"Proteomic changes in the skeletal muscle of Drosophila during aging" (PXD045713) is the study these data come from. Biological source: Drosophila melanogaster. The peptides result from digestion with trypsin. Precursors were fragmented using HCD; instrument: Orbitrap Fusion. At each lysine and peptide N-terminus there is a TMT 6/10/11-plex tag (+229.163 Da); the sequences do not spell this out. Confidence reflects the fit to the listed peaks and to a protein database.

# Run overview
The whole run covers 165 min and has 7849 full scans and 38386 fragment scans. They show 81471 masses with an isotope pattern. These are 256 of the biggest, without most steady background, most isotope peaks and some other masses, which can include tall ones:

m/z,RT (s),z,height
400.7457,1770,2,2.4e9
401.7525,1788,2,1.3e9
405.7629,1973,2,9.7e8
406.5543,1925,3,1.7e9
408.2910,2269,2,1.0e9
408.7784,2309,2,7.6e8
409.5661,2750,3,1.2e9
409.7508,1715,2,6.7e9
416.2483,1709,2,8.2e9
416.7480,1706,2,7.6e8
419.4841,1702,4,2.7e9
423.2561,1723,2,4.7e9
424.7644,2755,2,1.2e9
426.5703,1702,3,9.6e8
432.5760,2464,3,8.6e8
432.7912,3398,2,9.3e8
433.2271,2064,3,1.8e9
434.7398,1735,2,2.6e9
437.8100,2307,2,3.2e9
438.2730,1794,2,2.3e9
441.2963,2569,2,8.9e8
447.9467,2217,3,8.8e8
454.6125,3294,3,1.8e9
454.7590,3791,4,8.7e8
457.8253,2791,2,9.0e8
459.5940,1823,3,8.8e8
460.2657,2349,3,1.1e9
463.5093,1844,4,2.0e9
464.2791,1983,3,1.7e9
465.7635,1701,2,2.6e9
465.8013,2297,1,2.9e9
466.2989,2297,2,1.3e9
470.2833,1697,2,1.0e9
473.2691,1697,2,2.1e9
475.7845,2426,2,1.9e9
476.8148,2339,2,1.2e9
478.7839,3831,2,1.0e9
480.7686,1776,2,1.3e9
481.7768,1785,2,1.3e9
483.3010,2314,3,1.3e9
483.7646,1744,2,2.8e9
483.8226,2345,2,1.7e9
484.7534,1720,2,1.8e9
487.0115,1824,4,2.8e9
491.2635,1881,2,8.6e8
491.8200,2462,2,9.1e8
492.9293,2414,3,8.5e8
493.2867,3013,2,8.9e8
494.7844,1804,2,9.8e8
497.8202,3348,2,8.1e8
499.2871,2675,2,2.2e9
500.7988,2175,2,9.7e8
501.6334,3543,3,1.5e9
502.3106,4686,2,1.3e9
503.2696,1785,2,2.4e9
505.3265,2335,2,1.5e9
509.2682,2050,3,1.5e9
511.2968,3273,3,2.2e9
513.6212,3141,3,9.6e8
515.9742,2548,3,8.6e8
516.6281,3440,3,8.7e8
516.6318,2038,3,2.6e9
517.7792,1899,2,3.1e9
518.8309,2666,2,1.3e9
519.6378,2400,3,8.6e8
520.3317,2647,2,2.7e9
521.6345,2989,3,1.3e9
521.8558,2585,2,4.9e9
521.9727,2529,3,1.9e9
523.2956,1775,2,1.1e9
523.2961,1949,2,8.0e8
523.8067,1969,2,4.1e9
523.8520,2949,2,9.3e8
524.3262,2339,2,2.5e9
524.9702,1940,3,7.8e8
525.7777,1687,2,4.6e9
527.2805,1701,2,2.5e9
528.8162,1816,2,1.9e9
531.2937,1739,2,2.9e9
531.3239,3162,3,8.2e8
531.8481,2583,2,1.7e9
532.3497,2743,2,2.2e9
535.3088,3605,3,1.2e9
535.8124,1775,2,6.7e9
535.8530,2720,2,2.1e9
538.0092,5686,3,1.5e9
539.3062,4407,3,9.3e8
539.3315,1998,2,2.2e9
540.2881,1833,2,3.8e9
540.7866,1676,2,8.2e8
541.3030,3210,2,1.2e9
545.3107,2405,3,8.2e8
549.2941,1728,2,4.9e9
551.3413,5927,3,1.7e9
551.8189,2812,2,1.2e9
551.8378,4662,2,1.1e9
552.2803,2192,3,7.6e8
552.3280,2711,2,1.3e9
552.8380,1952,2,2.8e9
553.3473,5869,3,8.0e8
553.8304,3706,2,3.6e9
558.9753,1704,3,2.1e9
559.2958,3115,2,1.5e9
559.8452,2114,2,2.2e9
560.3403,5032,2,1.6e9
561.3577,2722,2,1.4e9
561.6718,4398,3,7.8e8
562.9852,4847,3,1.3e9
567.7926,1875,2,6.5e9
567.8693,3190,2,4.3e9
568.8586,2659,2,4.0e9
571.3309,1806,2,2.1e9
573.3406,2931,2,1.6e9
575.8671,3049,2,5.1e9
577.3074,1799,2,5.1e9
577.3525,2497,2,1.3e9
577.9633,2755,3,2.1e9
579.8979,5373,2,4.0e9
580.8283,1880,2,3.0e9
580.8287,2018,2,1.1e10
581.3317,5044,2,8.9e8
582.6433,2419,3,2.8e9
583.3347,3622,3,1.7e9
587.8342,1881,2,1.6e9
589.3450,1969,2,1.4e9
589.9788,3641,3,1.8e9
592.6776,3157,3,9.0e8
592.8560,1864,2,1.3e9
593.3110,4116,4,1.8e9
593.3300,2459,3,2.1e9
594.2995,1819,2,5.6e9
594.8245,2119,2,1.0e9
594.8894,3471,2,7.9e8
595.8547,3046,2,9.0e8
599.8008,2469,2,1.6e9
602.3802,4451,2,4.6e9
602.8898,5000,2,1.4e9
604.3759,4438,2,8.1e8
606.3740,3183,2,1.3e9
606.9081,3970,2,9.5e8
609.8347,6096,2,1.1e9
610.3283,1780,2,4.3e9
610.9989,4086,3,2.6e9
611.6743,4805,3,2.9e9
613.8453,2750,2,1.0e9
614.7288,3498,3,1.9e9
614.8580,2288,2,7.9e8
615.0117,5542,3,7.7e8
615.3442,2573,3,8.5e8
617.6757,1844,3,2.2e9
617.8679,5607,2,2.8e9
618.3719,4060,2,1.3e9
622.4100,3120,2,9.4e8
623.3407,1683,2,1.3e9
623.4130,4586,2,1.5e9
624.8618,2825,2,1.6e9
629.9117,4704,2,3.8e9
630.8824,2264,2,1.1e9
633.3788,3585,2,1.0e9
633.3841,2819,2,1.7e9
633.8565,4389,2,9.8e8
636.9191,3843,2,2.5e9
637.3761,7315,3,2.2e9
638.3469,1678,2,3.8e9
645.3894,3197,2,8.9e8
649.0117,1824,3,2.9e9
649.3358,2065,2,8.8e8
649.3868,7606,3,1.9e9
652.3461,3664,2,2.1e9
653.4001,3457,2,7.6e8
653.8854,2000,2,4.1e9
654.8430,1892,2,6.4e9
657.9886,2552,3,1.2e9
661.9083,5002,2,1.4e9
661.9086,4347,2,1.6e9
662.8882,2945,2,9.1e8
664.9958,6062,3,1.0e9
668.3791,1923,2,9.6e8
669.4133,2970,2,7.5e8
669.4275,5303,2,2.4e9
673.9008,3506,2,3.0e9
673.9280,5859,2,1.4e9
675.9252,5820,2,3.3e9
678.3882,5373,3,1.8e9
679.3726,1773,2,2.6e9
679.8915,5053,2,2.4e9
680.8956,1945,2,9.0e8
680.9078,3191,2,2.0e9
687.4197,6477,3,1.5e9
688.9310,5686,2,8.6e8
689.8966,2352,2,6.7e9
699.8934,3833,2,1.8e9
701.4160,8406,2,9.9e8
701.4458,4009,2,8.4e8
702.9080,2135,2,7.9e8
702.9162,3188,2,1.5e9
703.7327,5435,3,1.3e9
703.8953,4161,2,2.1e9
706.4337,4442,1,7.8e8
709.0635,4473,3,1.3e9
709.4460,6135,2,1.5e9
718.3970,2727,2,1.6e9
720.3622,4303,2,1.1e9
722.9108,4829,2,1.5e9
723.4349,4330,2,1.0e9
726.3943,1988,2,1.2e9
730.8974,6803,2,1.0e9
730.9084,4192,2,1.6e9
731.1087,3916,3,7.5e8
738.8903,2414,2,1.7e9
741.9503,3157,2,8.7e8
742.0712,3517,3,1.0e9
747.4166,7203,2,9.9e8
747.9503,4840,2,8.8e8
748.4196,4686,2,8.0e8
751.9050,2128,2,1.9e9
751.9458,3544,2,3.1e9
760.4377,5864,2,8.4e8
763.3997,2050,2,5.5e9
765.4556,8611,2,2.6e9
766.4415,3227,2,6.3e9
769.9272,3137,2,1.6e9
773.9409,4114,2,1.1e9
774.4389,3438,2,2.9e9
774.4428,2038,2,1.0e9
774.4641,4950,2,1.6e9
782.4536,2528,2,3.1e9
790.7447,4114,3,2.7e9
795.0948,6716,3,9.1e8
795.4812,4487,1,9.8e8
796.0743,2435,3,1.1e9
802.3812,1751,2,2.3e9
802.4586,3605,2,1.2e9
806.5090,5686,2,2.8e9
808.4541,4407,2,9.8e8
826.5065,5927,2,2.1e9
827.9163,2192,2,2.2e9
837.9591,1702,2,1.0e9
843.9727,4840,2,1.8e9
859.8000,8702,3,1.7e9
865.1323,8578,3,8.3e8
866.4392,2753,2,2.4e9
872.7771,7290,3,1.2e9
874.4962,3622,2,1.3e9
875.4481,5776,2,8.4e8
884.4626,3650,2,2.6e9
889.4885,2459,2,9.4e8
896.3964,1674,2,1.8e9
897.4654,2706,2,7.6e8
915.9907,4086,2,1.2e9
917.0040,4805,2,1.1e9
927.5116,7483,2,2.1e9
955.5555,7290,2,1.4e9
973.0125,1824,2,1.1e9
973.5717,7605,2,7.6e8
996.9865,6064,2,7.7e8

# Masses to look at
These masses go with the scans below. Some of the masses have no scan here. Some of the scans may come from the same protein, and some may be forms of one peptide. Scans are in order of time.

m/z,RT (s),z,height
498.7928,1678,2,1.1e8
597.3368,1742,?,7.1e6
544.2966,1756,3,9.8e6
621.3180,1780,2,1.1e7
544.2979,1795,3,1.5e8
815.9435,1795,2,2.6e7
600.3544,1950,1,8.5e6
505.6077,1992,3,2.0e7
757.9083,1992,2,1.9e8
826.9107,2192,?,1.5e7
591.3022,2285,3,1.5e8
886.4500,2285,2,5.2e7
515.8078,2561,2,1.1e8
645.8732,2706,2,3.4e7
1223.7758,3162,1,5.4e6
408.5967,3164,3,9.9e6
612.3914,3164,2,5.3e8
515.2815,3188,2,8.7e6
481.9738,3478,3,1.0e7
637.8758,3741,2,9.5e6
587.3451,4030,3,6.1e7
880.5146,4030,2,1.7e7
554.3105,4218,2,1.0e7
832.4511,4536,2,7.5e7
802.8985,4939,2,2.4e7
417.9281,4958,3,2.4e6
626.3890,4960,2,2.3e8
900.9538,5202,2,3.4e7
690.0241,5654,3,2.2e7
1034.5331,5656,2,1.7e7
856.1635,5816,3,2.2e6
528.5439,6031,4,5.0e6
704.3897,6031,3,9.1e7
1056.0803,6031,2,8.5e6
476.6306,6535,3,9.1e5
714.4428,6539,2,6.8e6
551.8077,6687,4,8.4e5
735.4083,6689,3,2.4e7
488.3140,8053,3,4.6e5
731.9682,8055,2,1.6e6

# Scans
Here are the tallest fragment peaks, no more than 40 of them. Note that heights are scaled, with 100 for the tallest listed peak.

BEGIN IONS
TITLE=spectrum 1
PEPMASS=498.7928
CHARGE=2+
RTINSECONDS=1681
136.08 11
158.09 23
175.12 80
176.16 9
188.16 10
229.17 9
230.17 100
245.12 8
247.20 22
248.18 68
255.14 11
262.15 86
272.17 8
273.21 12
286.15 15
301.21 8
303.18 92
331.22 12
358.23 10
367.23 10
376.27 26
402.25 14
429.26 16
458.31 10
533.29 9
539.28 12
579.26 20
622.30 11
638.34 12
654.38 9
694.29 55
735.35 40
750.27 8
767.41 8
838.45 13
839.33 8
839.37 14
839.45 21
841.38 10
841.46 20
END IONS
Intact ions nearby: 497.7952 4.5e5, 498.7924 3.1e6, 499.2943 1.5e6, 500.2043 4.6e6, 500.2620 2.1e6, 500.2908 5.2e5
Leading candidate: HGDVIAR
Estimated probability: 90%
Next best: none found
From: Spectrin alpha chain (alpha-Spec, P13395)
Identified fragments: y1-17 at 158.09, y1 at 175.12, tag ion at 230.17, b1 at 367.23, y4 at 458.31, b3 at 539.28, b4 at 638.34

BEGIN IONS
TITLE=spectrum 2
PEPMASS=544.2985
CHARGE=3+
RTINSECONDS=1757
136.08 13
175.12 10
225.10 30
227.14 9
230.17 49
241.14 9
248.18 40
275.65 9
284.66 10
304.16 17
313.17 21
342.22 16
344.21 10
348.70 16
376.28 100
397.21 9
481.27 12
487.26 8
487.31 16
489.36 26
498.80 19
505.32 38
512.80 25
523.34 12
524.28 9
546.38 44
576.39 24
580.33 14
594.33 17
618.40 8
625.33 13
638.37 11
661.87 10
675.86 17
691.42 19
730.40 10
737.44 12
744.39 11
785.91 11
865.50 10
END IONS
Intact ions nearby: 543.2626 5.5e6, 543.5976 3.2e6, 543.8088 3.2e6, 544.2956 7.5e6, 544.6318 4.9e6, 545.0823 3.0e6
Leading candidate: NHSGVSEDSLK
Estimated probability: 99%
Next best: none found
From: Spectrin alpha chain (alpha-Spec, P13395)
Identified fragments: tag ion at 230.17, b2^2 at 241.14, b3-18^2 at 275.65, b3^2 at 284.66, b4-18^2 at 304.16, b4^2 at 313.17, b1 at 344.21, y1 at 376.28, b6-18^2 at 397.21, b2 at 481.27, y2 at 489.36, y3 at 576.39, b4 at 625.33, y4 at 691.42

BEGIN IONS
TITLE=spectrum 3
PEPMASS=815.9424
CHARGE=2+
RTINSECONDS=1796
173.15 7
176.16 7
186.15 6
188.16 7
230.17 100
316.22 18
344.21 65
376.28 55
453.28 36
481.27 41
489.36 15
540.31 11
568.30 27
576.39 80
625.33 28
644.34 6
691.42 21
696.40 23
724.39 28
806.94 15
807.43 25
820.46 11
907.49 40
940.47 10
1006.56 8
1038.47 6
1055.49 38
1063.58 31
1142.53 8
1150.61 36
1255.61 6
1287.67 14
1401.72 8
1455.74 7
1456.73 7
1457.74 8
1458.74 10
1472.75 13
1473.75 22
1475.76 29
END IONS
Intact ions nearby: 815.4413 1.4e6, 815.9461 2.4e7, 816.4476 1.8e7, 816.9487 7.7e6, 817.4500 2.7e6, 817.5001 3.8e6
The same neutral mass as scan 2, in a different charge state. Recurring here: that scan's b1, b2, b4, y1, y2, y3 and y4.
Leading candidate: NHSGVSEDSLK
Estimated probability: 99%
Next best: none found
From: Spectrin alpha chain (alpha-Spec, P13395)
Identified fragments: tag ion at 230.17, a1 at 316.22, b1 at 344.21, y1 at 376.28, a2 at 453.28, b2 at 481.27, y2 at 489.36, a3 at 540.31, b3 at 568.30, y3 at 576.39, b4 at 625.33, y10^2 at 644.34, y4 at 691.42, a5 at 696.40, b5 at 724.39, parent-18^2 at 806.94, parent-17^2 at 807.43, y5 at 820.46, y6 at 907.49, b7 at 940.47, y7 at 1006.56, b8-17 at 1038.47, b8 at 1055.49, y8 at 1063.58, b9 at 1142.53, y9 at 1150.61, b10 at 1255.61, y10 at 1287.67

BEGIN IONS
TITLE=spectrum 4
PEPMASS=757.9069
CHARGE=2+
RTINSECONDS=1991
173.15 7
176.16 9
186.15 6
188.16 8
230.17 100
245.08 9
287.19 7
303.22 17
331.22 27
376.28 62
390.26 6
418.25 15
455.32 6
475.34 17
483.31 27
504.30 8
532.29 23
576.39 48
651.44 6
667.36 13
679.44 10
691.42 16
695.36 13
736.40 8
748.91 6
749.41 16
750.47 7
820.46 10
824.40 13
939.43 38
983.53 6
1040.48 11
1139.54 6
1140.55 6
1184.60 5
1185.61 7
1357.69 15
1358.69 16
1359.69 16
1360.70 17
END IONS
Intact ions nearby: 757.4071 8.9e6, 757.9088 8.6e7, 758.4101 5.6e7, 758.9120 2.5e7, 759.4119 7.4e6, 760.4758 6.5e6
Leading candidate: TSNYEDTVK
Estimated probability: 99%
Next best: none found
From: Probable phosphorylase b kinase regulatory subunit beta (CG8475, Q9VLS1)
Identified fragments: tag ion at 230.17, internal ED at 245.08, a1 at 303.22, b1 at 331.22, y1 at 376.28, a2 at 390.26, b2 at 418.25, y2 at 475.34, a3 at 504.30, b3 at 532.29, y3 at 576.39, a4 at 667.36, y4 at 691.42, b4 at 695.36, parent-18^2 at 748.91, y5 at 820.46, b5 at 824.40, b6 at 939.43, y6 at 983.53, b7 at 1040.48, b8 at 1139.54, b8 M+1 at 1140.55, y8 at 1184.60, y8 M+1 at 1185.61

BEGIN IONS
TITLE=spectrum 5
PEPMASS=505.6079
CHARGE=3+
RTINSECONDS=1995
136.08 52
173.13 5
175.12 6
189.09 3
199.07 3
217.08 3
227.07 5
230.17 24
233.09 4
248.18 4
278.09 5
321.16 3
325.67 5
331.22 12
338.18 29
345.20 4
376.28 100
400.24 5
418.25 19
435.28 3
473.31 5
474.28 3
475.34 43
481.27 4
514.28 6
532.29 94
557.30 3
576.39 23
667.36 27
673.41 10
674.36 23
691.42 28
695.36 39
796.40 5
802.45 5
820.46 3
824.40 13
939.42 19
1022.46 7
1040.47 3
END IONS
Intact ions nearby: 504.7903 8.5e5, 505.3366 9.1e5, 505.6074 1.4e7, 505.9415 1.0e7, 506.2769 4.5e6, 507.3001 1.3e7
Same neutral mass as scan 4, in a different charge state and at about the same time. Recurring here: that scan's b5, b6, b7, y1, y2, y3, y4 and y5.
Leading candidate: TSNYEDTVK
Estimated probability: 99%
Next best: none found
From: Probable phosphorylase b kinase regulatory subunit beta (CG8475, Q9VLS1)
Identified fragments: Y immonium at 136.08, internal DT-28 at 189.09, internal DT-18 at 199.07, internal DT at 217.08, tag ion at 230.17, b1 at 331.22, y1 at 376.28, b2-18 at 400.24, b2 at 418.25, y2 at 475.34, b3-18 at 514.28, b3 at 532.29, y3 at 576.39, a4 at 667.36, y4-18 at 673.41, y4 at 691.42, b4 at 695.36, a5 at 796.40, y5-18 at 802.45, y5 at 820.46, b5 at 824.40, b6 at 939.42, b7-18 at 1022.46, b7 at 1040.47

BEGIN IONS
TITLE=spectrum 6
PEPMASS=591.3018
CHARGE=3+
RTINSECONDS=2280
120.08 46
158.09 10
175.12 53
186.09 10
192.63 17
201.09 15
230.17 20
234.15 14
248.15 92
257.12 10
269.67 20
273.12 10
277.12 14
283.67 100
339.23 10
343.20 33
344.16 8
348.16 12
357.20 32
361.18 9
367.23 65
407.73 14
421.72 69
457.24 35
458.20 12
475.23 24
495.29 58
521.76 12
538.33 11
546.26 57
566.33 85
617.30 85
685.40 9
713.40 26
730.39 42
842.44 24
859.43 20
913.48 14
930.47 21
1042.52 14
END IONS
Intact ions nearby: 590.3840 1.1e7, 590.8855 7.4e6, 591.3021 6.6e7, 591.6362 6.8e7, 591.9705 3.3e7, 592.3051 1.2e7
Leading candidate: HQAFEAELAANADR
Estimated probability: 99%
Next best: none found
From: Spectrin alpha chain (alpha-Spec, P13395)
Identified fragments: F immonium at 120.08, y1-17 at 158.09, y1 at 175.12, internal AN at 186.09, internal EA at 201.09, tag ion at 230.17, b2^2 at 248.15, internal AAN at 257.12, y2-17 at 273.12, internal FE at 277.12, b3^2 at 283.67, a1 at 339.23, y3-17 at 344.16, internal AFE at 348.16, b4^2 at 357.20, y3 at 361.18, b1 at 367.23, b5^2 at 421.72, b6^2 at 457.24, y4-17 at 458.20, y4 at 475.23, b2 at 495.29, b7^2 at 521.76, a3 at 538.33, y5 at 546.26, b3 at 566.33, y6 at 617.30, a4 at 685.40, b4 at 713.40, y7 at 730.39, b5 at 842.44, y8 at 859.43, b6 at 913.48, y9 at 930.47, b7 at 1042.52

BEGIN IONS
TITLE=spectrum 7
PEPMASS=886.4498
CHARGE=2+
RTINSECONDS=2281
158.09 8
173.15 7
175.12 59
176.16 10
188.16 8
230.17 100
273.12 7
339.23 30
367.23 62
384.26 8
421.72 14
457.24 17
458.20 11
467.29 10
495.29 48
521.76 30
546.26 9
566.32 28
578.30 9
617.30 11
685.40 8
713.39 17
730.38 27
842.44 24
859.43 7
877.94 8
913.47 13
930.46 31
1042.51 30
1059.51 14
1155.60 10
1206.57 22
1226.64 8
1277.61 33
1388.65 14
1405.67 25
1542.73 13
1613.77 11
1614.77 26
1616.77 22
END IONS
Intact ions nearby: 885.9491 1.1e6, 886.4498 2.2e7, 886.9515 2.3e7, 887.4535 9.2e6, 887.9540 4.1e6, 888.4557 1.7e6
Same neutral mass as scan 6, in a different charge state and at about the same time. The peaks in common include scan 6's b7, b7^2, y1, y5, y6, y7, y8 and y9.
Leading candidate: HQAFEAELAANADR
Estimated probability: 99%
Next best: none found
From: Spectrin alpha chain (alpha-Spec, P13395)
Identified fragments: y1-17 at 158.09, y1 at 175.12, tag ion at 230.17, y2-17 at 273.12, a1 at 339.23, b1 at 367.23, y4-17 at 458.20, a2 at 467.29, b2 at 495.29, b7^2 at 521.76, y5 at 546.26, b3 at 566.32, b8^2 at 578.30, y6 at 617.30, a4 at 685.40, b4 at 713.39, y7 at 730.38, b5 at 842.44, y8 at 859.43, parent-17^2 at 877.94, b6 at 913.47, y9 at 930.46, b7 at 1042.51, y10 at 1059.51, b8 at 1155.60, y11 at 1206.57, b9 at 1226.64, y12 at 1277.61, y13-17 at 1388.65, y13 at 1405.67

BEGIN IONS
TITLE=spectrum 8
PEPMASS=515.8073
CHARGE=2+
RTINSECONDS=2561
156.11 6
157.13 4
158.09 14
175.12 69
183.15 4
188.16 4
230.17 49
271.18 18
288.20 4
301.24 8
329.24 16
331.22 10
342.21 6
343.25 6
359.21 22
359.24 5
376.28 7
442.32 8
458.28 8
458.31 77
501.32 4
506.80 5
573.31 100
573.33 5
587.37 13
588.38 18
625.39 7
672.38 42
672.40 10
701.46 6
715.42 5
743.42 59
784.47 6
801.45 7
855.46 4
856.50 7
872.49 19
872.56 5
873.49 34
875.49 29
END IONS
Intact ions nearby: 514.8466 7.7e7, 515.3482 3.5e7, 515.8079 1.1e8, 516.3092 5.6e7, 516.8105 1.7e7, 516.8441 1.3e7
Leading candidate: EVDVALR
Estimated probability: 99%
Next best: none found
From: Rhea, isoform B (rhea, Q9VSL8)
Identified fragments: y1-17 at 158.09, y1 at 175.12, tag ion at 230.17, y2-17 at 271.18, y2 at 288.20, a1 at 331.22, y3-17 at 342.21, b1 at 359.21, y3 at 359.24, b2 at 458.28, y4 at 458.31, parent-18^2 at 506.80, b3 at 573.31, y5 at 573.33, b4 at 672.38, y6 at 672.40, a5 at 715.42, b5 at 743.42, b6 at 856.50

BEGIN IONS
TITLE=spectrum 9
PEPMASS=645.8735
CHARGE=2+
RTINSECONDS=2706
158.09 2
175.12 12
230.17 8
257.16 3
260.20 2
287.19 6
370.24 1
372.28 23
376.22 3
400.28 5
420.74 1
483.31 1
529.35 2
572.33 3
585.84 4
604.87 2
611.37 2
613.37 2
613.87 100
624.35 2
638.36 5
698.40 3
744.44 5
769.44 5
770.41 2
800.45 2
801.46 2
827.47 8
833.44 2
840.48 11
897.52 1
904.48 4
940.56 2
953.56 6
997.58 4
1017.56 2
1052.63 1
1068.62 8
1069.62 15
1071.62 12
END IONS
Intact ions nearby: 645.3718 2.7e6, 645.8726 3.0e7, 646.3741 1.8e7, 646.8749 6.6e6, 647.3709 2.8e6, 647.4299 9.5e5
Leading candidate: GIM[+15.9949]GASAALVR
Estimated probability: 99%
Next best: none found
From: Rhea, isoform B (rhea, Q9VSL8)
Identified fragments: y1-17 at 158.09, y1 at 175.12, tag ion at 230.17, y2-17 at 257.16, b1 at 287.19, y3-17 at 370.24, a2 at 372.28, b2 at 400.28, b3-64 at 483.31, y5 at 529.35, b5-64 at 611.37, parent-64^2 at 613.87, b6-64 at 698.40, y8 at 744.44, b7-64 at 769.44, y9-64 at 827.47, b7 at 833.44, b8-64 at 840.48, b8 at 904.48, y10-64 at 940.56, b9-64 at 953.56, b9 at 1017.56, b10-64 at 1052.63

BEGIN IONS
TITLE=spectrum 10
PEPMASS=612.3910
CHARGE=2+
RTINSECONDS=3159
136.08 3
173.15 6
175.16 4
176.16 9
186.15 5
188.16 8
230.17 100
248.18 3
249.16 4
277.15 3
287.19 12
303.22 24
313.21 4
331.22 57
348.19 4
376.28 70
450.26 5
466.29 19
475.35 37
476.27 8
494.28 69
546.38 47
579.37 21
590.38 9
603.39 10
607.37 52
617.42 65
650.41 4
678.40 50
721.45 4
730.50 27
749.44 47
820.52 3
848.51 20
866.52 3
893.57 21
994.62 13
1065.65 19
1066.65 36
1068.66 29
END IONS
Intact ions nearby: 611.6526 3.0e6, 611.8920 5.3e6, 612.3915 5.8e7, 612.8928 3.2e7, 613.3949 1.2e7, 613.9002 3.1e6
Leading candidate: TYIAAVK
Estimated probability: 99%
Next best: none found
From: Spectrin alpha chain (alpha-Spec, P13395)
Identified fragments: Y immonium at 136.08, tag ion at 230.17, internal YI-28 at 249.16, internal YI at 277.15, a1 at 303.22, b1 at 331.22, internal YIA at 348.19, y1 at 376.28, a2 at 466.29, y2 at 475.35, b2-18 at 476.27, b2 at 494.28, y3 at 546.38, a3 at 579.37, parent-18^2 at 603.39, b3 at 607.37, y4 at 617.42, a4 at 650.41, b4 at 678.40, a5 at 721.45, y5 at 730.50, b5 at 749.44, a6 at 820.52, b6 at 848.51, y6 at 893.57

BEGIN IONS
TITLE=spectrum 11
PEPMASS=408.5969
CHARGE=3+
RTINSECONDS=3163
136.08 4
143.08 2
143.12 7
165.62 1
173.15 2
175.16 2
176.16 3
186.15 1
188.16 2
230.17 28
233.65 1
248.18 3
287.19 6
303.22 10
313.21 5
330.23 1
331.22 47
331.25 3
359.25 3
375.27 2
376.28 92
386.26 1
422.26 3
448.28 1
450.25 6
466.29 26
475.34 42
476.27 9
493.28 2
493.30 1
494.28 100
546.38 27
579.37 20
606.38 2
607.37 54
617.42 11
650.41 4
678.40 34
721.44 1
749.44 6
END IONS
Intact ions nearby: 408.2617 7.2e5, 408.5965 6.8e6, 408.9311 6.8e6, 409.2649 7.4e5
Same neutral mass as scan 10, in a different charge state and at about the same time. The peaks in common include that scan's b2, b3, b4, b5, y1, y2, y3 and y4.
Leading candidate: TYIAAVK
Estimated probability: 99%
Next best: none found
From: Spectrin alpha chain (alpha-Spec, P13395)
Identified fragments: Y immonium at 136.08, internal AA at 143.08, tag ion at 230.17, a1 at 303.22, b1 at 331.22, y1-17 at 359.25, y1 at 376.28, a2 at 466.29, y2 at 475.34, b2-18 at 476.27, b2 at 494.28, y3 at 546.38, a3 at 579.37, b3 at 607.37, y4 at 617.42, a4 at 650.41, b4 at 678.40, a5 at 721.44, b5 at 749.44

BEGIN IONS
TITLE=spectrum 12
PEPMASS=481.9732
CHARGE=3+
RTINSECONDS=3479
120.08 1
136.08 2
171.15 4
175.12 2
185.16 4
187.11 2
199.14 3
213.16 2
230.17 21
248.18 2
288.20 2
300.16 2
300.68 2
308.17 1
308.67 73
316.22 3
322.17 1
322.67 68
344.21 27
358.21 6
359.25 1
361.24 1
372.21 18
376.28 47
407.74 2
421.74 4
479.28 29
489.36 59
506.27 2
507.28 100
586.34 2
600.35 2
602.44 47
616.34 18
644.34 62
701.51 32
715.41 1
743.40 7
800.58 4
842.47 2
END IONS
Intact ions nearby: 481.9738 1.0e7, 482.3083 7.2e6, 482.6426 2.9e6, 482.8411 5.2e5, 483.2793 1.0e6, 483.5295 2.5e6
Leading candidate: NYHVVILK
Estimated probability: 99%
Next best: none found
From: Probable ubiquitin carboxyl-terminal hydrolase FAF (faf, P55824)
Identified fragments: Y immonium at 136.08, internal VV-28 at 171.15, internal VI-28 at 185.16, internal VV at 199.14, internal VI at 213.16, tag ion at 230.17, a1 at 316.22, b3^2 at 322.67, b1 at 344.21, y1-17 at 359.25, b4^2 at 372.21, y1 at 376.28, b5^2 at 421.74, a2 at 479.28, y2 at 489.36, b2 at 507.28, y3 at 602.44, a3 at 616.34, b3 at 644.34, y4 at 701.51, a4 at 715.41, b4 at 743.40, y5 at 800.58, b5 at 842.47

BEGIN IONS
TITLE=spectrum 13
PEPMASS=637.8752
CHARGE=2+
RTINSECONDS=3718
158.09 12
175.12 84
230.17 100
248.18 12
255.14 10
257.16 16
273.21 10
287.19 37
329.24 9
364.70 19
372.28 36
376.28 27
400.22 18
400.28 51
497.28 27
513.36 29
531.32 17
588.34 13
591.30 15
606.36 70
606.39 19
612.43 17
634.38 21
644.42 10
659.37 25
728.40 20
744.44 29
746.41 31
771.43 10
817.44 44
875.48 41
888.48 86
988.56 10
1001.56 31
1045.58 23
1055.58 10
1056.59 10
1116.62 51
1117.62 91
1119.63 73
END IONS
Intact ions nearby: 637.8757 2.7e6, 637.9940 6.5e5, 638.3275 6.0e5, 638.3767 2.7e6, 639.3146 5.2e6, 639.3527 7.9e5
Relative to scan 9, the neutral mass is about 16.00 Da lighter. The peaks in common include that scan's b1, b2, y1 and y8. Shifted by that mass: that scan's b7 to 817.44, b8 to 888.48, b9 to 1001.56.
Leading candidate: GIMGASAALVR
Estimated probability: 99%
Next best: none found
From: Rhea, isoform B (rhea, Q9VSL8)
Identified fragments: y1-17 at 158.09, y1 at 175.12, tag ion at 230.17, y2-17 at 257.16, b1 at 287.19, a2 at 372.28, b2 at 400.28, b3 at 531.32, b4 at 588.34, b5 at 659.37, b6-18 at 728.40, y8 at 744.44, b6 at 746.41, b7 at 817.44, y9 at 875.48, b8 at 888.48, y10 at 988.56, b9 at 1001.56

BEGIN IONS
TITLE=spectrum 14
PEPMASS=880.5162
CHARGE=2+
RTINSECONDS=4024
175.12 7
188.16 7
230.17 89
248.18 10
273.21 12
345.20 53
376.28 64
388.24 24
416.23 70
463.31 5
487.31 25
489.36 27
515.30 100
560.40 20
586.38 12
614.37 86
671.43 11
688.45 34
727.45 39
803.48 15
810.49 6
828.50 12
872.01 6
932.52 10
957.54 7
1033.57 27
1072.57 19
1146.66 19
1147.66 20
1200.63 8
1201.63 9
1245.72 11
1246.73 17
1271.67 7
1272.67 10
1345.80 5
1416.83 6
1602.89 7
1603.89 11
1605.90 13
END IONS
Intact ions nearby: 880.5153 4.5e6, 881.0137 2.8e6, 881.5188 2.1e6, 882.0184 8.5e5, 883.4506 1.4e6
Leading candidate: DAVVITEDQALK
Estimated probability: 99%
Next best: none found
From: Transmembrane protein 126 (Tmem126, Q9VLM7)
Identified fragments: tag ion at 230.17, b1 at 345.20, y1 at 376.28, a2 at 388.24, b2 at 416.23, a3 at 487.31, y2 at 489.36, b3 at 515.30, y3 at 560.40, a4 at 586.38, b4 at 614.37, y4-17 at 671.43, y4 at 688.45, b5 at 727.45, y5 at 803.48, b6-18 at 810.49, b6 at 828.50, y6 at 932.52, b7 at 957.54, y7 at 1033.57, b8 at 1072.57, y8 at 1146.66, y8 M+1 at 1147.66, b9 at 1200.63, b9 M+1 at 1201.63, y9 at 1245.72, y9 M+1 at 1246.73, b10 at 1271.67, b10 M+1 at 1272.67

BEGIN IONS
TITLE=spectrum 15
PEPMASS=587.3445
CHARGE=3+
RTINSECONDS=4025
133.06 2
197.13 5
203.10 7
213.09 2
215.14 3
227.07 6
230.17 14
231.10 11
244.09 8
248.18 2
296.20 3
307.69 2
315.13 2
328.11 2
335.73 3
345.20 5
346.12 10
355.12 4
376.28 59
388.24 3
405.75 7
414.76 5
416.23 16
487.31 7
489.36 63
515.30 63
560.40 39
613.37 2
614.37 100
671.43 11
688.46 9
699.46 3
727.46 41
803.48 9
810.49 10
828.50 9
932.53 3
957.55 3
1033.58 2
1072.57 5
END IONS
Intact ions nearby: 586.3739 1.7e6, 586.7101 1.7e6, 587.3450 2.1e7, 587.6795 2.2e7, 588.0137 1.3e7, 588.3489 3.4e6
The same neutral mass as scan 14, at another charge and at about the same time. Recurring here: that scan's b8, y1, y2, y3, y4, y5, y6 and y7.
Leading candidate: DAVVITEDQALK
Estimated probability: 99%
Next best: none found
From: Transmembrane protein 126 (Tmem126, Q9VLM7)
Identified fragments: internal IT-18 at 197.13, internal TE-28 at 203.10, internal TE-18 at 213.09, internal IT at 215.14, tag ion at 230.17, internal TE at 231.10, internal DQ at 244.09, internal DQA at 315.13, internal TED-18 at 328.11, b1 at 345.20, internal TED at 346.12, y1 at 376.28, a2 at 388.24, b2 at 416.23, a3 at 487.31, y2 at 489.36, b3 at 515.30, y3 at 560.40, b4 at 614.37, y4-17 at 671.43, y4 at 688.46, a5 at 699.46, b5 at 727.46, y5 at 803.48, b6-18 at 810.49, b6 at 828.50, y6 at 932.53, b7 at 957.55, y7 at 1033.58, b8 at 1072.57

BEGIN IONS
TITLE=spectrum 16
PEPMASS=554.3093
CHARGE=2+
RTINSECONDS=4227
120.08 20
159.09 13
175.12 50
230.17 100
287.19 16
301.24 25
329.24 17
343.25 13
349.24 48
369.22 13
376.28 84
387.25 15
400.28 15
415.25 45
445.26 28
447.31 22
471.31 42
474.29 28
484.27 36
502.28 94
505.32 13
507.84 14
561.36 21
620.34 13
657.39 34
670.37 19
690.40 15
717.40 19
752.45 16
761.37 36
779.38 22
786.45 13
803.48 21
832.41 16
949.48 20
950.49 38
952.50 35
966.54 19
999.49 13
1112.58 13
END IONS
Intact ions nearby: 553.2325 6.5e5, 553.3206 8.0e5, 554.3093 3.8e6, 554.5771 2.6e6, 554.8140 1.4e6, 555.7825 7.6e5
Leading candidate: VAAWFER
Estimated probability: 99%
Next best: none found
From: Glutathione S transferase E2 (GstE2, Q7JYZ9)
Identified fragments: F immonium at 120.08, W immonium at 159.09, y1 at 175.12, tag ion at 230.17, a1 at 301.24, b1 at 329.24, b2 at 400.28, b3 at 471.31, b4 at 657.39, y6-18 at 761.37, y6 at 779.38, b5-18 at 786.45

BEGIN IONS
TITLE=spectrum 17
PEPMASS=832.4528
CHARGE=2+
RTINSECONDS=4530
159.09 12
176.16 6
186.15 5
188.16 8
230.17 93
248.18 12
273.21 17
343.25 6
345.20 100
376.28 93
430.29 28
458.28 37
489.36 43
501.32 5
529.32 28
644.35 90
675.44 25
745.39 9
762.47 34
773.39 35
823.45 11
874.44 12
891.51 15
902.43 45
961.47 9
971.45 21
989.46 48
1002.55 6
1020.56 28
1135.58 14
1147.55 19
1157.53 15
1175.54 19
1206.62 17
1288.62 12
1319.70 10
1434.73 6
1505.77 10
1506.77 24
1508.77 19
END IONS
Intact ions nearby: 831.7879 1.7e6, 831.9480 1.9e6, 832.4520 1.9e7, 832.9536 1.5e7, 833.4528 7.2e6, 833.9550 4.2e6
Leading candidate: DIADEESWIK
Estimated probability: 99%
Next best: none found
From: Spectrin alpha chain (alpha-Spec, P13395)
Identified fragments: W immonium at 159.09, tag ion at 230.17, b1 at 345.20, y1 at 376.28, a2 at 430.29, b2 at 458.28, y2 at 489.36, a3 at 501.32, b3 at 529.32, b4 at 644.35, y3 at 675.44, a5 at 745.39, y4 at 762.47, b5 at 773.39, parent-18^2 at 823.45, a6 at 874.44, y5 at 891.51, b6 at 902.43, a7 at 961.47, b7-18 at 971.45, b7 at 989.46, y6-18 at 1002.55, y6 at 1020.56, y7 at 1135.58, a8 at 1147.55, b8-18 at 1157.53, b8 at 1175.54, y8 at 1206.62, b9 at 1288.62, y9 at 1319.70

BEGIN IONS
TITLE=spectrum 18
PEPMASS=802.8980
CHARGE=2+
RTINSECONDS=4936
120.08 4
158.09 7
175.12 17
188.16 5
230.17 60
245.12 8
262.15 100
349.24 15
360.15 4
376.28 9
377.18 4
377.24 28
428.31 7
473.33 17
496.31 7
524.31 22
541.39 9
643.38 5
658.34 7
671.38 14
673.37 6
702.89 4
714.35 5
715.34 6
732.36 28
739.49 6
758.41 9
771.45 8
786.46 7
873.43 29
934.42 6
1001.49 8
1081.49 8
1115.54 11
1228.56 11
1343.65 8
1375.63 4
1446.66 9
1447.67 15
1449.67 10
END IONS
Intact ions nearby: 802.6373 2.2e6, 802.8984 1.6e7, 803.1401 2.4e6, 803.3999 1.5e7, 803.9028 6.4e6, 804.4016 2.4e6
Leading candidate: FFFSDQNIDSR
Estimated probability: 99%
Next best: none found
From: Rhea, isoform B (rhea, Q9VSL8)
Identified fragments: F immonium at 120.08, y1-17 at 158.09, y1 at 175.12, tag ion at 230.17, y2-17 at 245.12, y2 at 262.15, a1 at 349.24, y3-17 at 360.15, y3 at 377.18, b1 at 377.24, a2 at 496.31, b2 at 524.31, a3 at 643.38, b3 at 671.38, y6-18 at 714.35, y6-17 at 715.34, y6 at 732.36, b4 at 758.41, b5 at 873.43, y8 at 934.42, b6 at 1001.49, y9 at 1081.49, b7 at 1115.54, y10 at 1228.56, b9 at 1343.65

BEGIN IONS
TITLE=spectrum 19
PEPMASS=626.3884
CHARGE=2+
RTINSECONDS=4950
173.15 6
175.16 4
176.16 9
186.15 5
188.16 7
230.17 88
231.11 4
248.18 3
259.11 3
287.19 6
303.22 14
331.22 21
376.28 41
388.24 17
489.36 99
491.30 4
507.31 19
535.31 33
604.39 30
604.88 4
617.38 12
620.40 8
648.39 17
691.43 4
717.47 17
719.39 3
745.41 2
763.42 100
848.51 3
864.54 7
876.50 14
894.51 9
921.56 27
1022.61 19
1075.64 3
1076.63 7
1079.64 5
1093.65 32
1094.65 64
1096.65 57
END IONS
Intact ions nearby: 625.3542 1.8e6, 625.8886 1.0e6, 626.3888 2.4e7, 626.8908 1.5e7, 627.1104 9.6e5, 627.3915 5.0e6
Leading candidate: TGFLDLK
Estimated probability: 99%
Next best: none found
From: Rhea, isoform B (rhea, Q9VSL8)
Identified fragments: tag ion at 230.17, a1 at 303.22, b1 at 331.22, y1 at 376.28, b2 at 388.24, y2 at 489.36, a3 at 507.31, b3 at 535.31, y3 at 604.39, parent-18^2 at 617.38, a4 at 620.40, b4 at 648.39, y4 at 717.47, b5-18 at 745.41, b5 at 763.42, a6 at 848.51, y5 at 864.54, b6 at 876.50, y6 at 921.56

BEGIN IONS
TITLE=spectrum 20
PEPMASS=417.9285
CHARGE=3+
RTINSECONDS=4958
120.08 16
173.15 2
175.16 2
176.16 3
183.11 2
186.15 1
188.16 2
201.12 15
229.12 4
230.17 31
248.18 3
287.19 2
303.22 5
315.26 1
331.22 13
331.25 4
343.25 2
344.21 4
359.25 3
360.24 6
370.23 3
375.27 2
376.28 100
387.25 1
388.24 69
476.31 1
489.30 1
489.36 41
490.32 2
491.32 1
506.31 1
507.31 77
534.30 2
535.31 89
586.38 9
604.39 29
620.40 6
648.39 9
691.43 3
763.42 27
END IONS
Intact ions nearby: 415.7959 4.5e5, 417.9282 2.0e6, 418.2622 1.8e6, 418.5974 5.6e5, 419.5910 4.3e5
The same neutral mass as scan 19, at another charge and at about the same time. Shared peaks include scan 19's b1, b2, b3, b4, b5, y1, y2 and y3.
Leading candidate: TGFLDLK
Estimated probability: 99%
Next best: none found
From: Rhea, isoform B (rhea, Q9VSL8)
Identified fragments: F immonium at 120.08, internal LD-28 at 201.12, internal LD at 229.12, tag ion at 230.17, a1 at 303.22, b1 at 331.22, y1-17 at 359.25, a2 at 360.24, b2-18 at 370.23, y1 at 376.28, b2 at 388.24, y2 at 489.36, a3 at 507.31, b3 at 535.31, y3-18 at 586.38, y3 at 604.39, a4 at 620.40, b4 at 648.39, b5 at 763.42

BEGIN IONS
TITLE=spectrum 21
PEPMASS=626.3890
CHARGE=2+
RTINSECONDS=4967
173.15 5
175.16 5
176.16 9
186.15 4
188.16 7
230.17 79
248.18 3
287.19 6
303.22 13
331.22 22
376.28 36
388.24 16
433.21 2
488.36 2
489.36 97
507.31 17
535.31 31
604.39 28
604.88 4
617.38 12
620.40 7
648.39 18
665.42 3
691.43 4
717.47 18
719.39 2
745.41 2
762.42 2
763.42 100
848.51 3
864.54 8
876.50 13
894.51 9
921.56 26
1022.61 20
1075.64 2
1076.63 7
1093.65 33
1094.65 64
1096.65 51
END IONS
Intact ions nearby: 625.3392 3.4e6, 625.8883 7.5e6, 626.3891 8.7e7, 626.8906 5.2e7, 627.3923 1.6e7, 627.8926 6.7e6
Same neutral mass as scan 20, at another charge and at about the same time. Recurring here: scan 20's b1, b2, b3, b4, b5, y1, y2 and y3.
Leading candidate: TGFLDLK
Estimated probability: 99%
Next best: none found
From: Rhea, isoform B (rhea, Q9VSL8)
Identified fragments: tag ion at 230.17, a1 at 303.22, b1 at 331.22, y1 at 376.28, b2 at 388.24, internal GFLD at 433.21, y2 at 489.36, a3 at 507.31, b3 at 535.31, y3 at 604.39, parent-18^2 at 617.38, a4 at 620.40, b4 at 648.39, y4 at 717.47, b5-18 at 745.41, b5 at 763.42, a6 at 848.51, y5 at 864.54, b6 at 876.50, y6 at 921.56

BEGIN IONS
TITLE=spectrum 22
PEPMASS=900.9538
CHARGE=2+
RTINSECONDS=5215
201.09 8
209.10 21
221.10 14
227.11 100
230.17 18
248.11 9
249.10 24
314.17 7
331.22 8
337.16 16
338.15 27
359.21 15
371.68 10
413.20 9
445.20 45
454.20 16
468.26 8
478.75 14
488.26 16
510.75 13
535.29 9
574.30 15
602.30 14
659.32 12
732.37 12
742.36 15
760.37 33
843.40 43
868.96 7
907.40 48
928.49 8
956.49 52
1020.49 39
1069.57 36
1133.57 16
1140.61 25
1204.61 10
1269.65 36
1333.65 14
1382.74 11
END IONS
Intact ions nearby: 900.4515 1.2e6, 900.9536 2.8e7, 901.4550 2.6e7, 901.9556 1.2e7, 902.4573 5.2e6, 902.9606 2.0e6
Leading candidate: no confident match

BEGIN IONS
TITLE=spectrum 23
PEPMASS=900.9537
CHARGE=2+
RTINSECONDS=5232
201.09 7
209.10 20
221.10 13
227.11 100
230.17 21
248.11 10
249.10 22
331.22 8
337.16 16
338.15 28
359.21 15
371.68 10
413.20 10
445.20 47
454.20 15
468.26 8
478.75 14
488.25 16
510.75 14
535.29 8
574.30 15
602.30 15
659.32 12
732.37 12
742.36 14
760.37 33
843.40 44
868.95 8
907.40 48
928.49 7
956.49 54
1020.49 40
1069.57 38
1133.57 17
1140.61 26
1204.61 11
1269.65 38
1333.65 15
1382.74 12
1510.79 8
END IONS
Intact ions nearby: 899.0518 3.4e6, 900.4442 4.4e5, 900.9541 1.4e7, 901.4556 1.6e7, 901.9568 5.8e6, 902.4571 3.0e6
Leading candidate: unknown

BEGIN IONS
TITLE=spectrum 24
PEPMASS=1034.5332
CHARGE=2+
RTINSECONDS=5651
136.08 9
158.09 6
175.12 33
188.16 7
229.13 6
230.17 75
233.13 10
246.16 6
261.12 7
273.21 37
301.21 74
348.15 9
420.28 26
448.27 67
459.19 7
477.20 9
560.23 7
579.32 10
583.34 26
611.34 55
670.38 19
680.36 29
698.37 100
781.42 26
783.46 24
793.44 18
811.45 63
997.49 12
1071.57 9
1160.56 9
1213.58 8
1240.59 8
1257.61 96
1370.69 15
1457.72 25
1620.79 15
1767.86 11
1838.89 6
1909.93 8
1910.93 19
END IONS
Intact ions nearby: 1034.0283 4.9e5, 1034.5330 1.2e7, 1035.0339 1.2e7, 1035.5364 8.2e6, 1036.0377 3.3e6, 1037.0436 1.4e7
Leading candidate: AFYSLPYSETTGYLAR
Estimated probability: 99%
Next best: none found
From: Probable phosphorylase b kinase regulatory subunit beta (CG8475, Q9VLS1)
Identified fragments: Y immonium at 136.08, y1-17 at 158.09, y1 at 175.12, y2-17 at 229.13, tag ion at 230.17, internal PY-28 at 233.13, y2 at 246.16, internal PY at 261.12, a1 at 273.21, b1 at 301.21, internal PYS at 348.15, a2 at 420.28, b2 at 448.27, internal PYSE at 477.20, y5 at 579.32, a3 at 583.34, b3 at 611.34, a4 at 670.38, b4 at 698.37, y7 at 781.42, a5 at 783.46, b5-18 at 793.44, b5 at 811.45, y9 at 997.49, b7 at 1071.57, y10 at 1160.56, y11-17 at 1240.59, y11 at 1257.61, y12 at 1370.69, y13 at 1457.72, y14 at 1620.79, y15 at 1767.86

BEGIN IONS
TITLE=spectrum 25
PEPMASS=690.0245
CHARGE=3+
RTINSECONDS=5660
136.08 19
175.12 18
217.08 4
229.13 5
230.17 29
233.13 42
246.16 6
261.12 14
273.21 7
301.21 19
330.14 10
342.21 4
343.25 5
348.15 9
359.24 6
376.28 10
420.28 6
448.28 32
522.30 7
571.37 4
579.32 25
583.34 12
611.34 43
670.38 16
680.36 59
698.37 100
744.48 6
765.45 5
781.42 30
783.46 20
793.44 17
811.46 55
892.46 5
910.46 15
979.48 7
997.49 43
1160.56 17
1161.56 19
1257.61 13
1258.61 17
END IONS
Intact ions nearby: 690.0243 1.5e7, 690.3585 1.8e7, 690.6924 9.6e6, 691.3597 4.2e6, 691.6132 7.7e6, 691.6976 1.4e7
The same neutral mass as scan 24, at another charge and at about the same time. The peaks in common include that scan's b5, y1, y2, y5, y7, y9, y10 and y11.
Leading candidate: AFYSLPYSETTGYLAR
Estimated probability: 99%
Next best: none found
From: Probable phosphorylase b kinase regulatory subunit beta (CG8475, Q9VLS1)
Identified fragments: Y immonium at 136.08, y1 at 175.12, internal SE at 217.08, y2-17 at 229.13, tag ion at 230.17, internal PY-28 at 233.13, y2 at 246.16, internal PY at 261.12, a1 at 273.21, b1 at 301.21, internal PYS-18 at 330.14, y3-17 at 342.21, internal PYS at 348.15, y3 at 359.24, a2 at 420.28, b2 at 448.28, y4 at 522.30, y5 at 579.32, a3 at 583.34, b3 at 611.34, a4 at 670.38, b4 at 698.37, y7 at 781.42, a5 at 783.46, b5-18 at 793.44, b5 at 811.46, y8-18 at 892.46, y8 at 910.46, y9-18 at 979.48, y9 at 997.49, y10 at 1160.56, y10 M+1 at 1161.56, y11 at 1257.61, y11 M+1 at 1258.61

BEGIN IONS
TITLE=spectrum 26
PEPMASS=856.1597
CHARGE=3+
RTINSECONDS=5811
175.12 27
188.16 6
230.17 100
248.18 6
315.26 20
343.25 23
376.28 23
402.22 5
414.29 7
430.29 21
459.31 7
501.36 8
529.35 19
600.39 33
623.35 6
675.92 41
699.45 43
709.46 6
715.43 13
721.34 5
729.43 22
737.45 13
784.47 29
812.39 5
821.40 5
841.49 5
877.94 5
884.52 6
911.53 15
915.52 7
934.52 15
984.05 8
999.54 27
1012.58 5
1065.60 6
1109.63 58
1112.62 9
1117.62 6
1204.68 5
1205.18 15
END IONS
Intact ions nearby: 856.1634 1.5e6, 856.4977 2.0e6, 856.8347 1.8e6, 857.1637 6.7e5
Leading candidate: ISVAHFDTKPTPDIINALR
Estimated probability: 99%
Next best: none found
From: Probable phosphorylase b kinase regulatory subunit beta (CG8475, Q9VLS1)
Identified fragments: y1 at 175.12, tag ion at 230.17, a1 at 315.26, b1 at 343.25, b2 at 430.29, internal TK at 459.31, a3 at 501.36, b3 at 529.35, b4 at 600.39, y6 at 699.45, a5 at 709.46, b9^2 at 729.43, b5 at 737.45, y12^2 at 784.47, b6 at 884.52, y8 at 911.53, y14^2 at 915.52, b13^2 at 934.52, y15^2 at 984.05, b7 at 999.54, y9 at 1012.58, y10 at 1109.63, y18^2 at 1112.62

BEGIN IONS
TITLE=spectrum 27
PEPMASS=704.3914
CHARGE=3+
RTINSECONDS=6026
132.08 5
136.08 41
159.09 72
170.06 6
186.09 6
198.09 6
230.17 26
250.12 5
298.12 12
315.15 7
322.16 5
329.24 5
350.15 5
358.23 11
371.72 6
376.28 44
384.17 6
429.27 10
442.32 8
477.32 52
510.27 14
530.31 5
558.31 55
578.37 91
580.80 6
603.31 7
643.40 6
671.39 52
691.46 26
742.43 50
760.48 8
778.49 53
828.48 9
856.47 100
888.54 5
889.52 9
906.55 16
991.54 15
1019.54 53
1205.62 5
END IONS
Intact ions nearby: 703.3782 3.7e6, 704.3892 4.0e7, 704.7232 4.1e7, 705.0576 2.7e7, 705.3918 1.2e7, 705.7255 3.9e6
Leading candidate: QAEIANYWQSLTTK
Estimated probability: 99%
Next best: none found
From: Spectrin alpha chain (alpha-Spec, P13395)
Identified fragments: Y immonium at 136.08, W immonium at 159.09, internal AN at 186.09, tag ion at 230.17, internal WQ at 315.15, internal YW-28 at 322.16, internal YW at 350.15, b1 at 358.23, y1 at 376.28, b2 at 429.27, y2 at 477.32, a3 at 530.31, b3 at 558.31, y3 at 578.37, a4 at 643.40, b4 at 671.39, y4 at 691.46, b5 at 742.43, y5-18 at 760.48, y5 at 778.49, a6 at 828.48, b6 at 856.47, y6-18 at 888.54, y6-17 at 889.52, y6 at 906.55, a7 at 991.54, b7 at 1019.54, b8 at 1205.62

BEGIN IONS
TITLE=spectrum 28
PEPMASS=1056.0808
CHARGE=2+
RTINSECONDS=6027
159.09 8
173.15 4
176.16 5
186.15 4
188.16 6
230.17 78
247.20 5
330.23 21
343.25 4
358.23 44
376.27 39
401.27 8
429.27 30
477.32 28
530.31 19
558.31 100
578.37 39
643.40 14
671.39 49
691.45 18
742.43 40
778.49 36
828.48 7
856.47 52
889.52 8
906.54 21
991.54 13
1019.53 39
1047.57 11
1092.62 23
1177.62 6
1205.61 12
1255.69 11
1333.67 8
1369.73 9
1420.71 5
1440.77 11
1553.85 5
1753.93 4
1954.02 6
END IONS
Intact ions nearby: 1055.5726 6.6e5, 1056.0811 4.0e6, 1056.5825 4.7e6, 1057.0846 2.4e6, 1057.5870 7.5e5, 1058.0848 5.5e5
Same neutral mass as scan 27, in a different charge state and at about the same time. Shared peaks include that scan's b7, b8, y1, y2, y3, y4, y5 and y6.
Leading candidate: QAEIANYWQSLTTK
Estimated probability: 99%
Next best: none found
From: Spectrin alpha chain (alpha-Spec, P13395)
Identified fragments: W immonium at 159.09, tag ion at 230.17, a1 at 330.23, b1 at 358.23, y1 at 376.27, a2 at 401.27, b2 at 429.27, y2 at 477.32, a3 at 530.31, b3 at 558.31, y3 at 578.37, a4 at 643.40, b4 at 671.39, y4 at 691.45, b5 at 742.43, y5 at 778.49, a6 at 828.48, b6 at 856.47, y6-17 at 889.52, y6 at 906.54, a7 at 991.54, b7 at 1019.53, parent-17^2 at 1047.57, y7 at 1092.62, a8 at 1177.62, b8 at 1205.61, y8 at 1255.69, b9 at 1333.67, y9 at 1369.73, b10 at 1420.71, y10 at 1440.77, y11 at 1553.85, y13 at 1753.93

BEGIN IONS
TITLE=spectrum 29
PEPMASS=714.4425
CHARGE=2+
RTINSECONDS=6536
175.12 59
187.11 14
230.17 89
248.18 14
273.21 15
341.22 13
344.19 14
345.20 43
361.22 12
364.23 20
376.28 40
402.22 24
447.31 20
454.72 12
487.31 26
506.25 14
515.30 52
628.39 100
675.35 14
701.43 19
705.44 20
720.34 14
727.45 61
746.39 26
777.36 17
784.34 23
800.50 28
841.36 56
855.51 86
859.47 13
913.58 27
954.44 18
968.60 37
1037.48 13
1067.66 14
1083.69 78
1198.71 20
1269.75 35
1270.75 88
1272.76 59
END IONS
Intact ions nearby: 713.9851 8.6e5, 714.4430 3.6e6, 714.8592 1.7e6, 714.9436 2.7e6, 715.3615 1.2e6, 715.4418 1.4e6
Leading candidate: DGLLVQLVSVR
Estimated probability: 99%
Next best: none found
From: AP-1 complex subunit gamma (AP-1gamma, Q7KVR8)
Identified fragments: y1 at 175.12, internal VS at 187.11, tag ion at 230.17, internal LVQ at 341.22, y3-17 at 344.19, b1 at 345.20, y3 at 361.22, b2 at 402.22, a3 at 487.31, b3 at 515.30, b4 at 628.39, y6 at 701.43, parent-18^2 at 705.44, b5 at 727.45, y7 at 800.50, b6 at 855.51, y8 at 913.58, b7 at 968.60, b8 at 1067.66, y10 at 1083.69

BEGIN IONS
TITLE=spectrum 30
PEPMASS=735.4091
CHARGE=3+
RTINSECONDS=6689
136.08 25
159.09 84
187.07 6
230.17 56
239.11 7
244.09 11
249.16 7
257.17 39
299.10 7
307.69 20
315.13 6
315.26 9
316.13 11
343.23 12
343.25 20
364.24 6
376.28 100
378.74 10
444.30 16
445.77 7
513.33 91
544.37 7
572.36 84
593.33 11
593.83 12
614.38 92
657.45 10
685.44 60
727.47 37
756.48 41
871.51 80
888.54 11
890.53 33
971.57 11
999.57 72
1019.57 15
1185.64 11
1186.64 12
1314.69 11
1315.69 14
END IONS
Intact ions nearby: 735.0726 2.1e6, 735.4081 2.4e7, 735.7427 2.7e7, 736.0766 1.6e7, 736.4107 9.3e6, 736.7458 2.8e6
Leading candidate: LTQIADQWEYLTHK
Estimated probability: 99%
Next best: none found
From: Spectrin alpha chain (alpha-Spec, P13395)
Identified fragments: Y immonium at 136.08, W immonium at 159.09, internal AD at 187.07, tag ion at 230.17, internal TH at 239.11, internal DQ at 244.09, y2^2 at 257.17, y3^2 at 307.69, internal ADQ at 315.13, a1 at 315.26, internal WE at 316.13, b1 at 343.25, y4^2 at 364.24, y1 at 376.28, b2 at 444.30, y5^2 at 445.77, y2 at 513.33, a3 at 544.37, b3 at 572.36, y3 at 614.38, a4 at 657.45, b4 at 685.44, y4 at 727.47, b5 at 756.48, b6 at 871.51, y5 at 890.53, a7 at 971.57, b7 at 999.57, y6 at 1019.57, b8 at 1185.64, b8 M+1 at 1186.64, b9 at 1314.69, y8-18 at 1315.69

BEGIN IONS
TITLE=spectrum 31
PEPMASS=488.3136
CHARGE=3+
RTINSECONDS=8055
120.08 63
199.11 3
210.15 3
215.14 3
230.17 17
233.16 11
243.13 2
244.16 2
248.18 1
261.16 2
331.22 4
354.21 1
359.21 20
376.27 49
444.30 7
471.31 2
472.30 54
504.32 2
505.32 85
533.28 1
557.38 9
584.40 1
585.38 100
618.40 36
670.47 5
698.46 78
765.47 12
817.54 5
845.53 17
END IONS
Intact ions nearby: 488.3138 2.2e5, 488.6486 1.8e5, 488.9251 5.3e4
Leading candidate: ELLLFLEK
Estimated probability: 99%
Next best: none found
From: AP-1 complex subunit gamma (AP-1gamma, Q7KVR8)
Identified fragments: F immonium at 120.08, internal LE-28 at 215.14, tag ion at 230.17, internal LF-28 at 233.16, internal LE at 243.13, y2-18^2 at 244.16, internal LF at 261.16, a1 at 331.22, b1 at 359.21, y1 at 376.27, a2 at 444.30, b2 at 472.30, y2 at 505.32, a3 at 557.38, b3 at 585.38, y3 at 618.40, a4 at 670.47, b4 at 698.46, y4 at 765.47, a5 at 817.54, b5 at 845.53

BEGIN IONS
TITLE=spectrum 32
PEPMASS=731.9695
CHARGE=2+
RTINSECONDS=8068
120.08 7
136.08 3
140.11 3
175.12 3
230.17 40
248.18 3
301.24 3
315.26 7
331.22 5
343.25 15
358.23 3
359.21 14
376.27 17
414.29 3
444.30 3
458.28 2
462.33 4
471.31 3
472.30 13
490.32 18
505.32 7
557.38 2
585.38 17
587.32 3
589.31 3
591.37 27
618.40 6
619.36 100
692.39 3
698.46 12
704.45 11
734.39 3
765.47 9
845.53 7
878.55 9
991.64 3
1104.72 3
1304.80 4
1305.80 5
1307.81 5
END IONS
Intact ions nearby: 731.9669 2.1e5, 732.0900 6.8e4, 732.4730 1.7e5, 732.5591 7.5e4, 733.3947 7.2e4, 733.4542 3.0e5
Same neutral mass as scan 31, at another charge and at about the same time. Recurring here: scan 31's b2, b3, b4, b5, y1, y2, y3 and y4.
Leading candidate: ELLLFLEK
Estimated probability: 99%
Next best: none found
From: AP-1 complex subunit gamma (AP-1gamma, Q7KVR8)
Identified fragments: F immonium at 120.08, tag ion at 230.17, a1 at 331.22, b1 at 359.21, y1 at 376.27, a2 at 444.30, b2 at 472.30, y2 at 505.32, a3 at 557.38, b3 at 585.38, y3 at 618.40, b4 at 698.46, y4 at 765.47, b5 at 845.53, y5 at 878.55, y6 at 991.64, y7 at 1104.72

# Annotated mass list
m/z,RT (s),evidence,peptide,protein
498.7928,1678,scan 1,HGDVIAR,alpha-Spec
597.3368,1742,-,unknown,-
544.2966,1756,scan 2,NHSGVSEDSLK,alpha-Spec
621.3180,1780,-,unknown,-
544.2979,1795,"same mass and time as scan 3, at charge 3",NHSGVSEDSLK,alpha-Spec
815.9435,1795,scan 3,NHSGVSEDSLK,alpha-Spec
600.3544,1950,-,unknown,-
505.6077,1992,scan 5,TSNYEDTVK,CG8475
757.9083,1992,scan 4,TSNYEDTVK,CG8475
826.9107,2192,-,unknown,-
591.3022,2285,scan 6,HQAFEAELAANADR,alpha-Spec
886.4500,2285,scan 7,HQAFEAELAANADR,alpha-Spec
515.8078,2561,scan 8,EVDVALR,rhea
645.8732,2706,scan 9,GIM[+15.9949]GASAALVR,rhea
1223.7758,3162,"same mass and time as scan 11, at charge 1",TYIAAVK,alpha-Spec
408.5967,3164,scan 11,TYIAAVK,alpha-Spec
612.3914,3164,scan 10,TYIAAVK,alpha-Spec
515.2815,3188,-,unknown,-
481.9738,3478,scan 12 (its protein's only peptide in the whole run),NYHVVILK,faf (rests on one peptide)
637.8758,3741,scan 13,GIMGASAALVR,rhea
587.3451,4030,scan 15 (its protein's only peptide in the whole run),DAVVITEDQALK,Tmem126 (rests on one peptide)
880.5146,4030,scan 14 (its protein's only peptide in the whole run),DAVVITEDQALK,Tmem126 (rests on one peptide)
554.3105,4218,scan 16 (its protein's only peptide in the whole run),VAAWFER,GstE2 (rests on one peptide)
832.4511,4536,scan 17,DIADEESWIK,alpha-Spec
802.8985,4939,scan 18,FFFSDQNIDSR,rhea
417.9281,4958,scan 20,TGFLDLK,rhea
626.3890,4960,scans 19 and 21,TGFLDLK,rhea
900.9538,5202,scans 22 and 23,unknown,-
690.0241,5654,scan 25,AFYSLPYSETTGYLAR,CG8475
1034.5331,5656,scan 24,AFYSLPYSETTGYLAR,CG8475
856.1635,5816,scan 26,ISVAHFDTKPTPDIINALR,CG8475
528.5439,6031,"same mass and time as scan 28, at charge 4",QAEIANYWQSLTTK,alpha-Spec
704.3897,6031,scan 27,QAEIANYWQSLTTK,alpha-Spec
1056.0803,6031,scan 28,QAEIANYWQSLTTK,alpha-Spec
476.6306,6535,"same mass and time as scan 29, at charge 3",DGLLVQLVSVR,AP-1gamma
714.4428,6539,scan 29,DGLLVQLVSVR,AP-1gamma
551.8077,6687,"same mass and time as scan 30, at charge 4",LTQIADQWEYLTHK,alpha-Spec
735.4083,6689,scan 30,LTQIADQWEYLTHK,alpha-Spec
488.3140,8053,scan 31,ELLLFLEK,AP-1gamma
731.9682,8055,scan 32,ELLLFLEK,AP-1gamma

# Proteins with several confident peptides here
- Scans 1, 2, 3, 6, 7, 10, 11, 17, 27, 28 and 30: 7 peptides of Spectrin alpha chain (alpha-Spec, P13395). These scans cover residues 339-352, 1540-1553, 1581-1594, 1610-1616, 1720-1729, 2006-2012 and 2258-2268 of its 2415 residues.
- Scans 4, 5, 24, 25 and 26: 3 peptides of Probable phosphorylase b kinase regulatory subunit beta (CG8475, Q9VLS1). These scans cover residues 41-49, 697-715 and 1044-1059 of its 1093 residues.
- Scans 8, 9, 13, 18, 19, 20 and 21: 4 peptides of Rhea, isoform B (rhea, Q9VSL8). These scans cover residues 205-215, 265-271, 1219-1225 and 2358-2368 of its 2836 residues.
- Scans 29, 31 and 32: 2 peptides of AP-1 complex subunit gamma (AP-1gamma, Q7KVR8). These scans cover residues 431-438 and 873-883 of its 982 residues.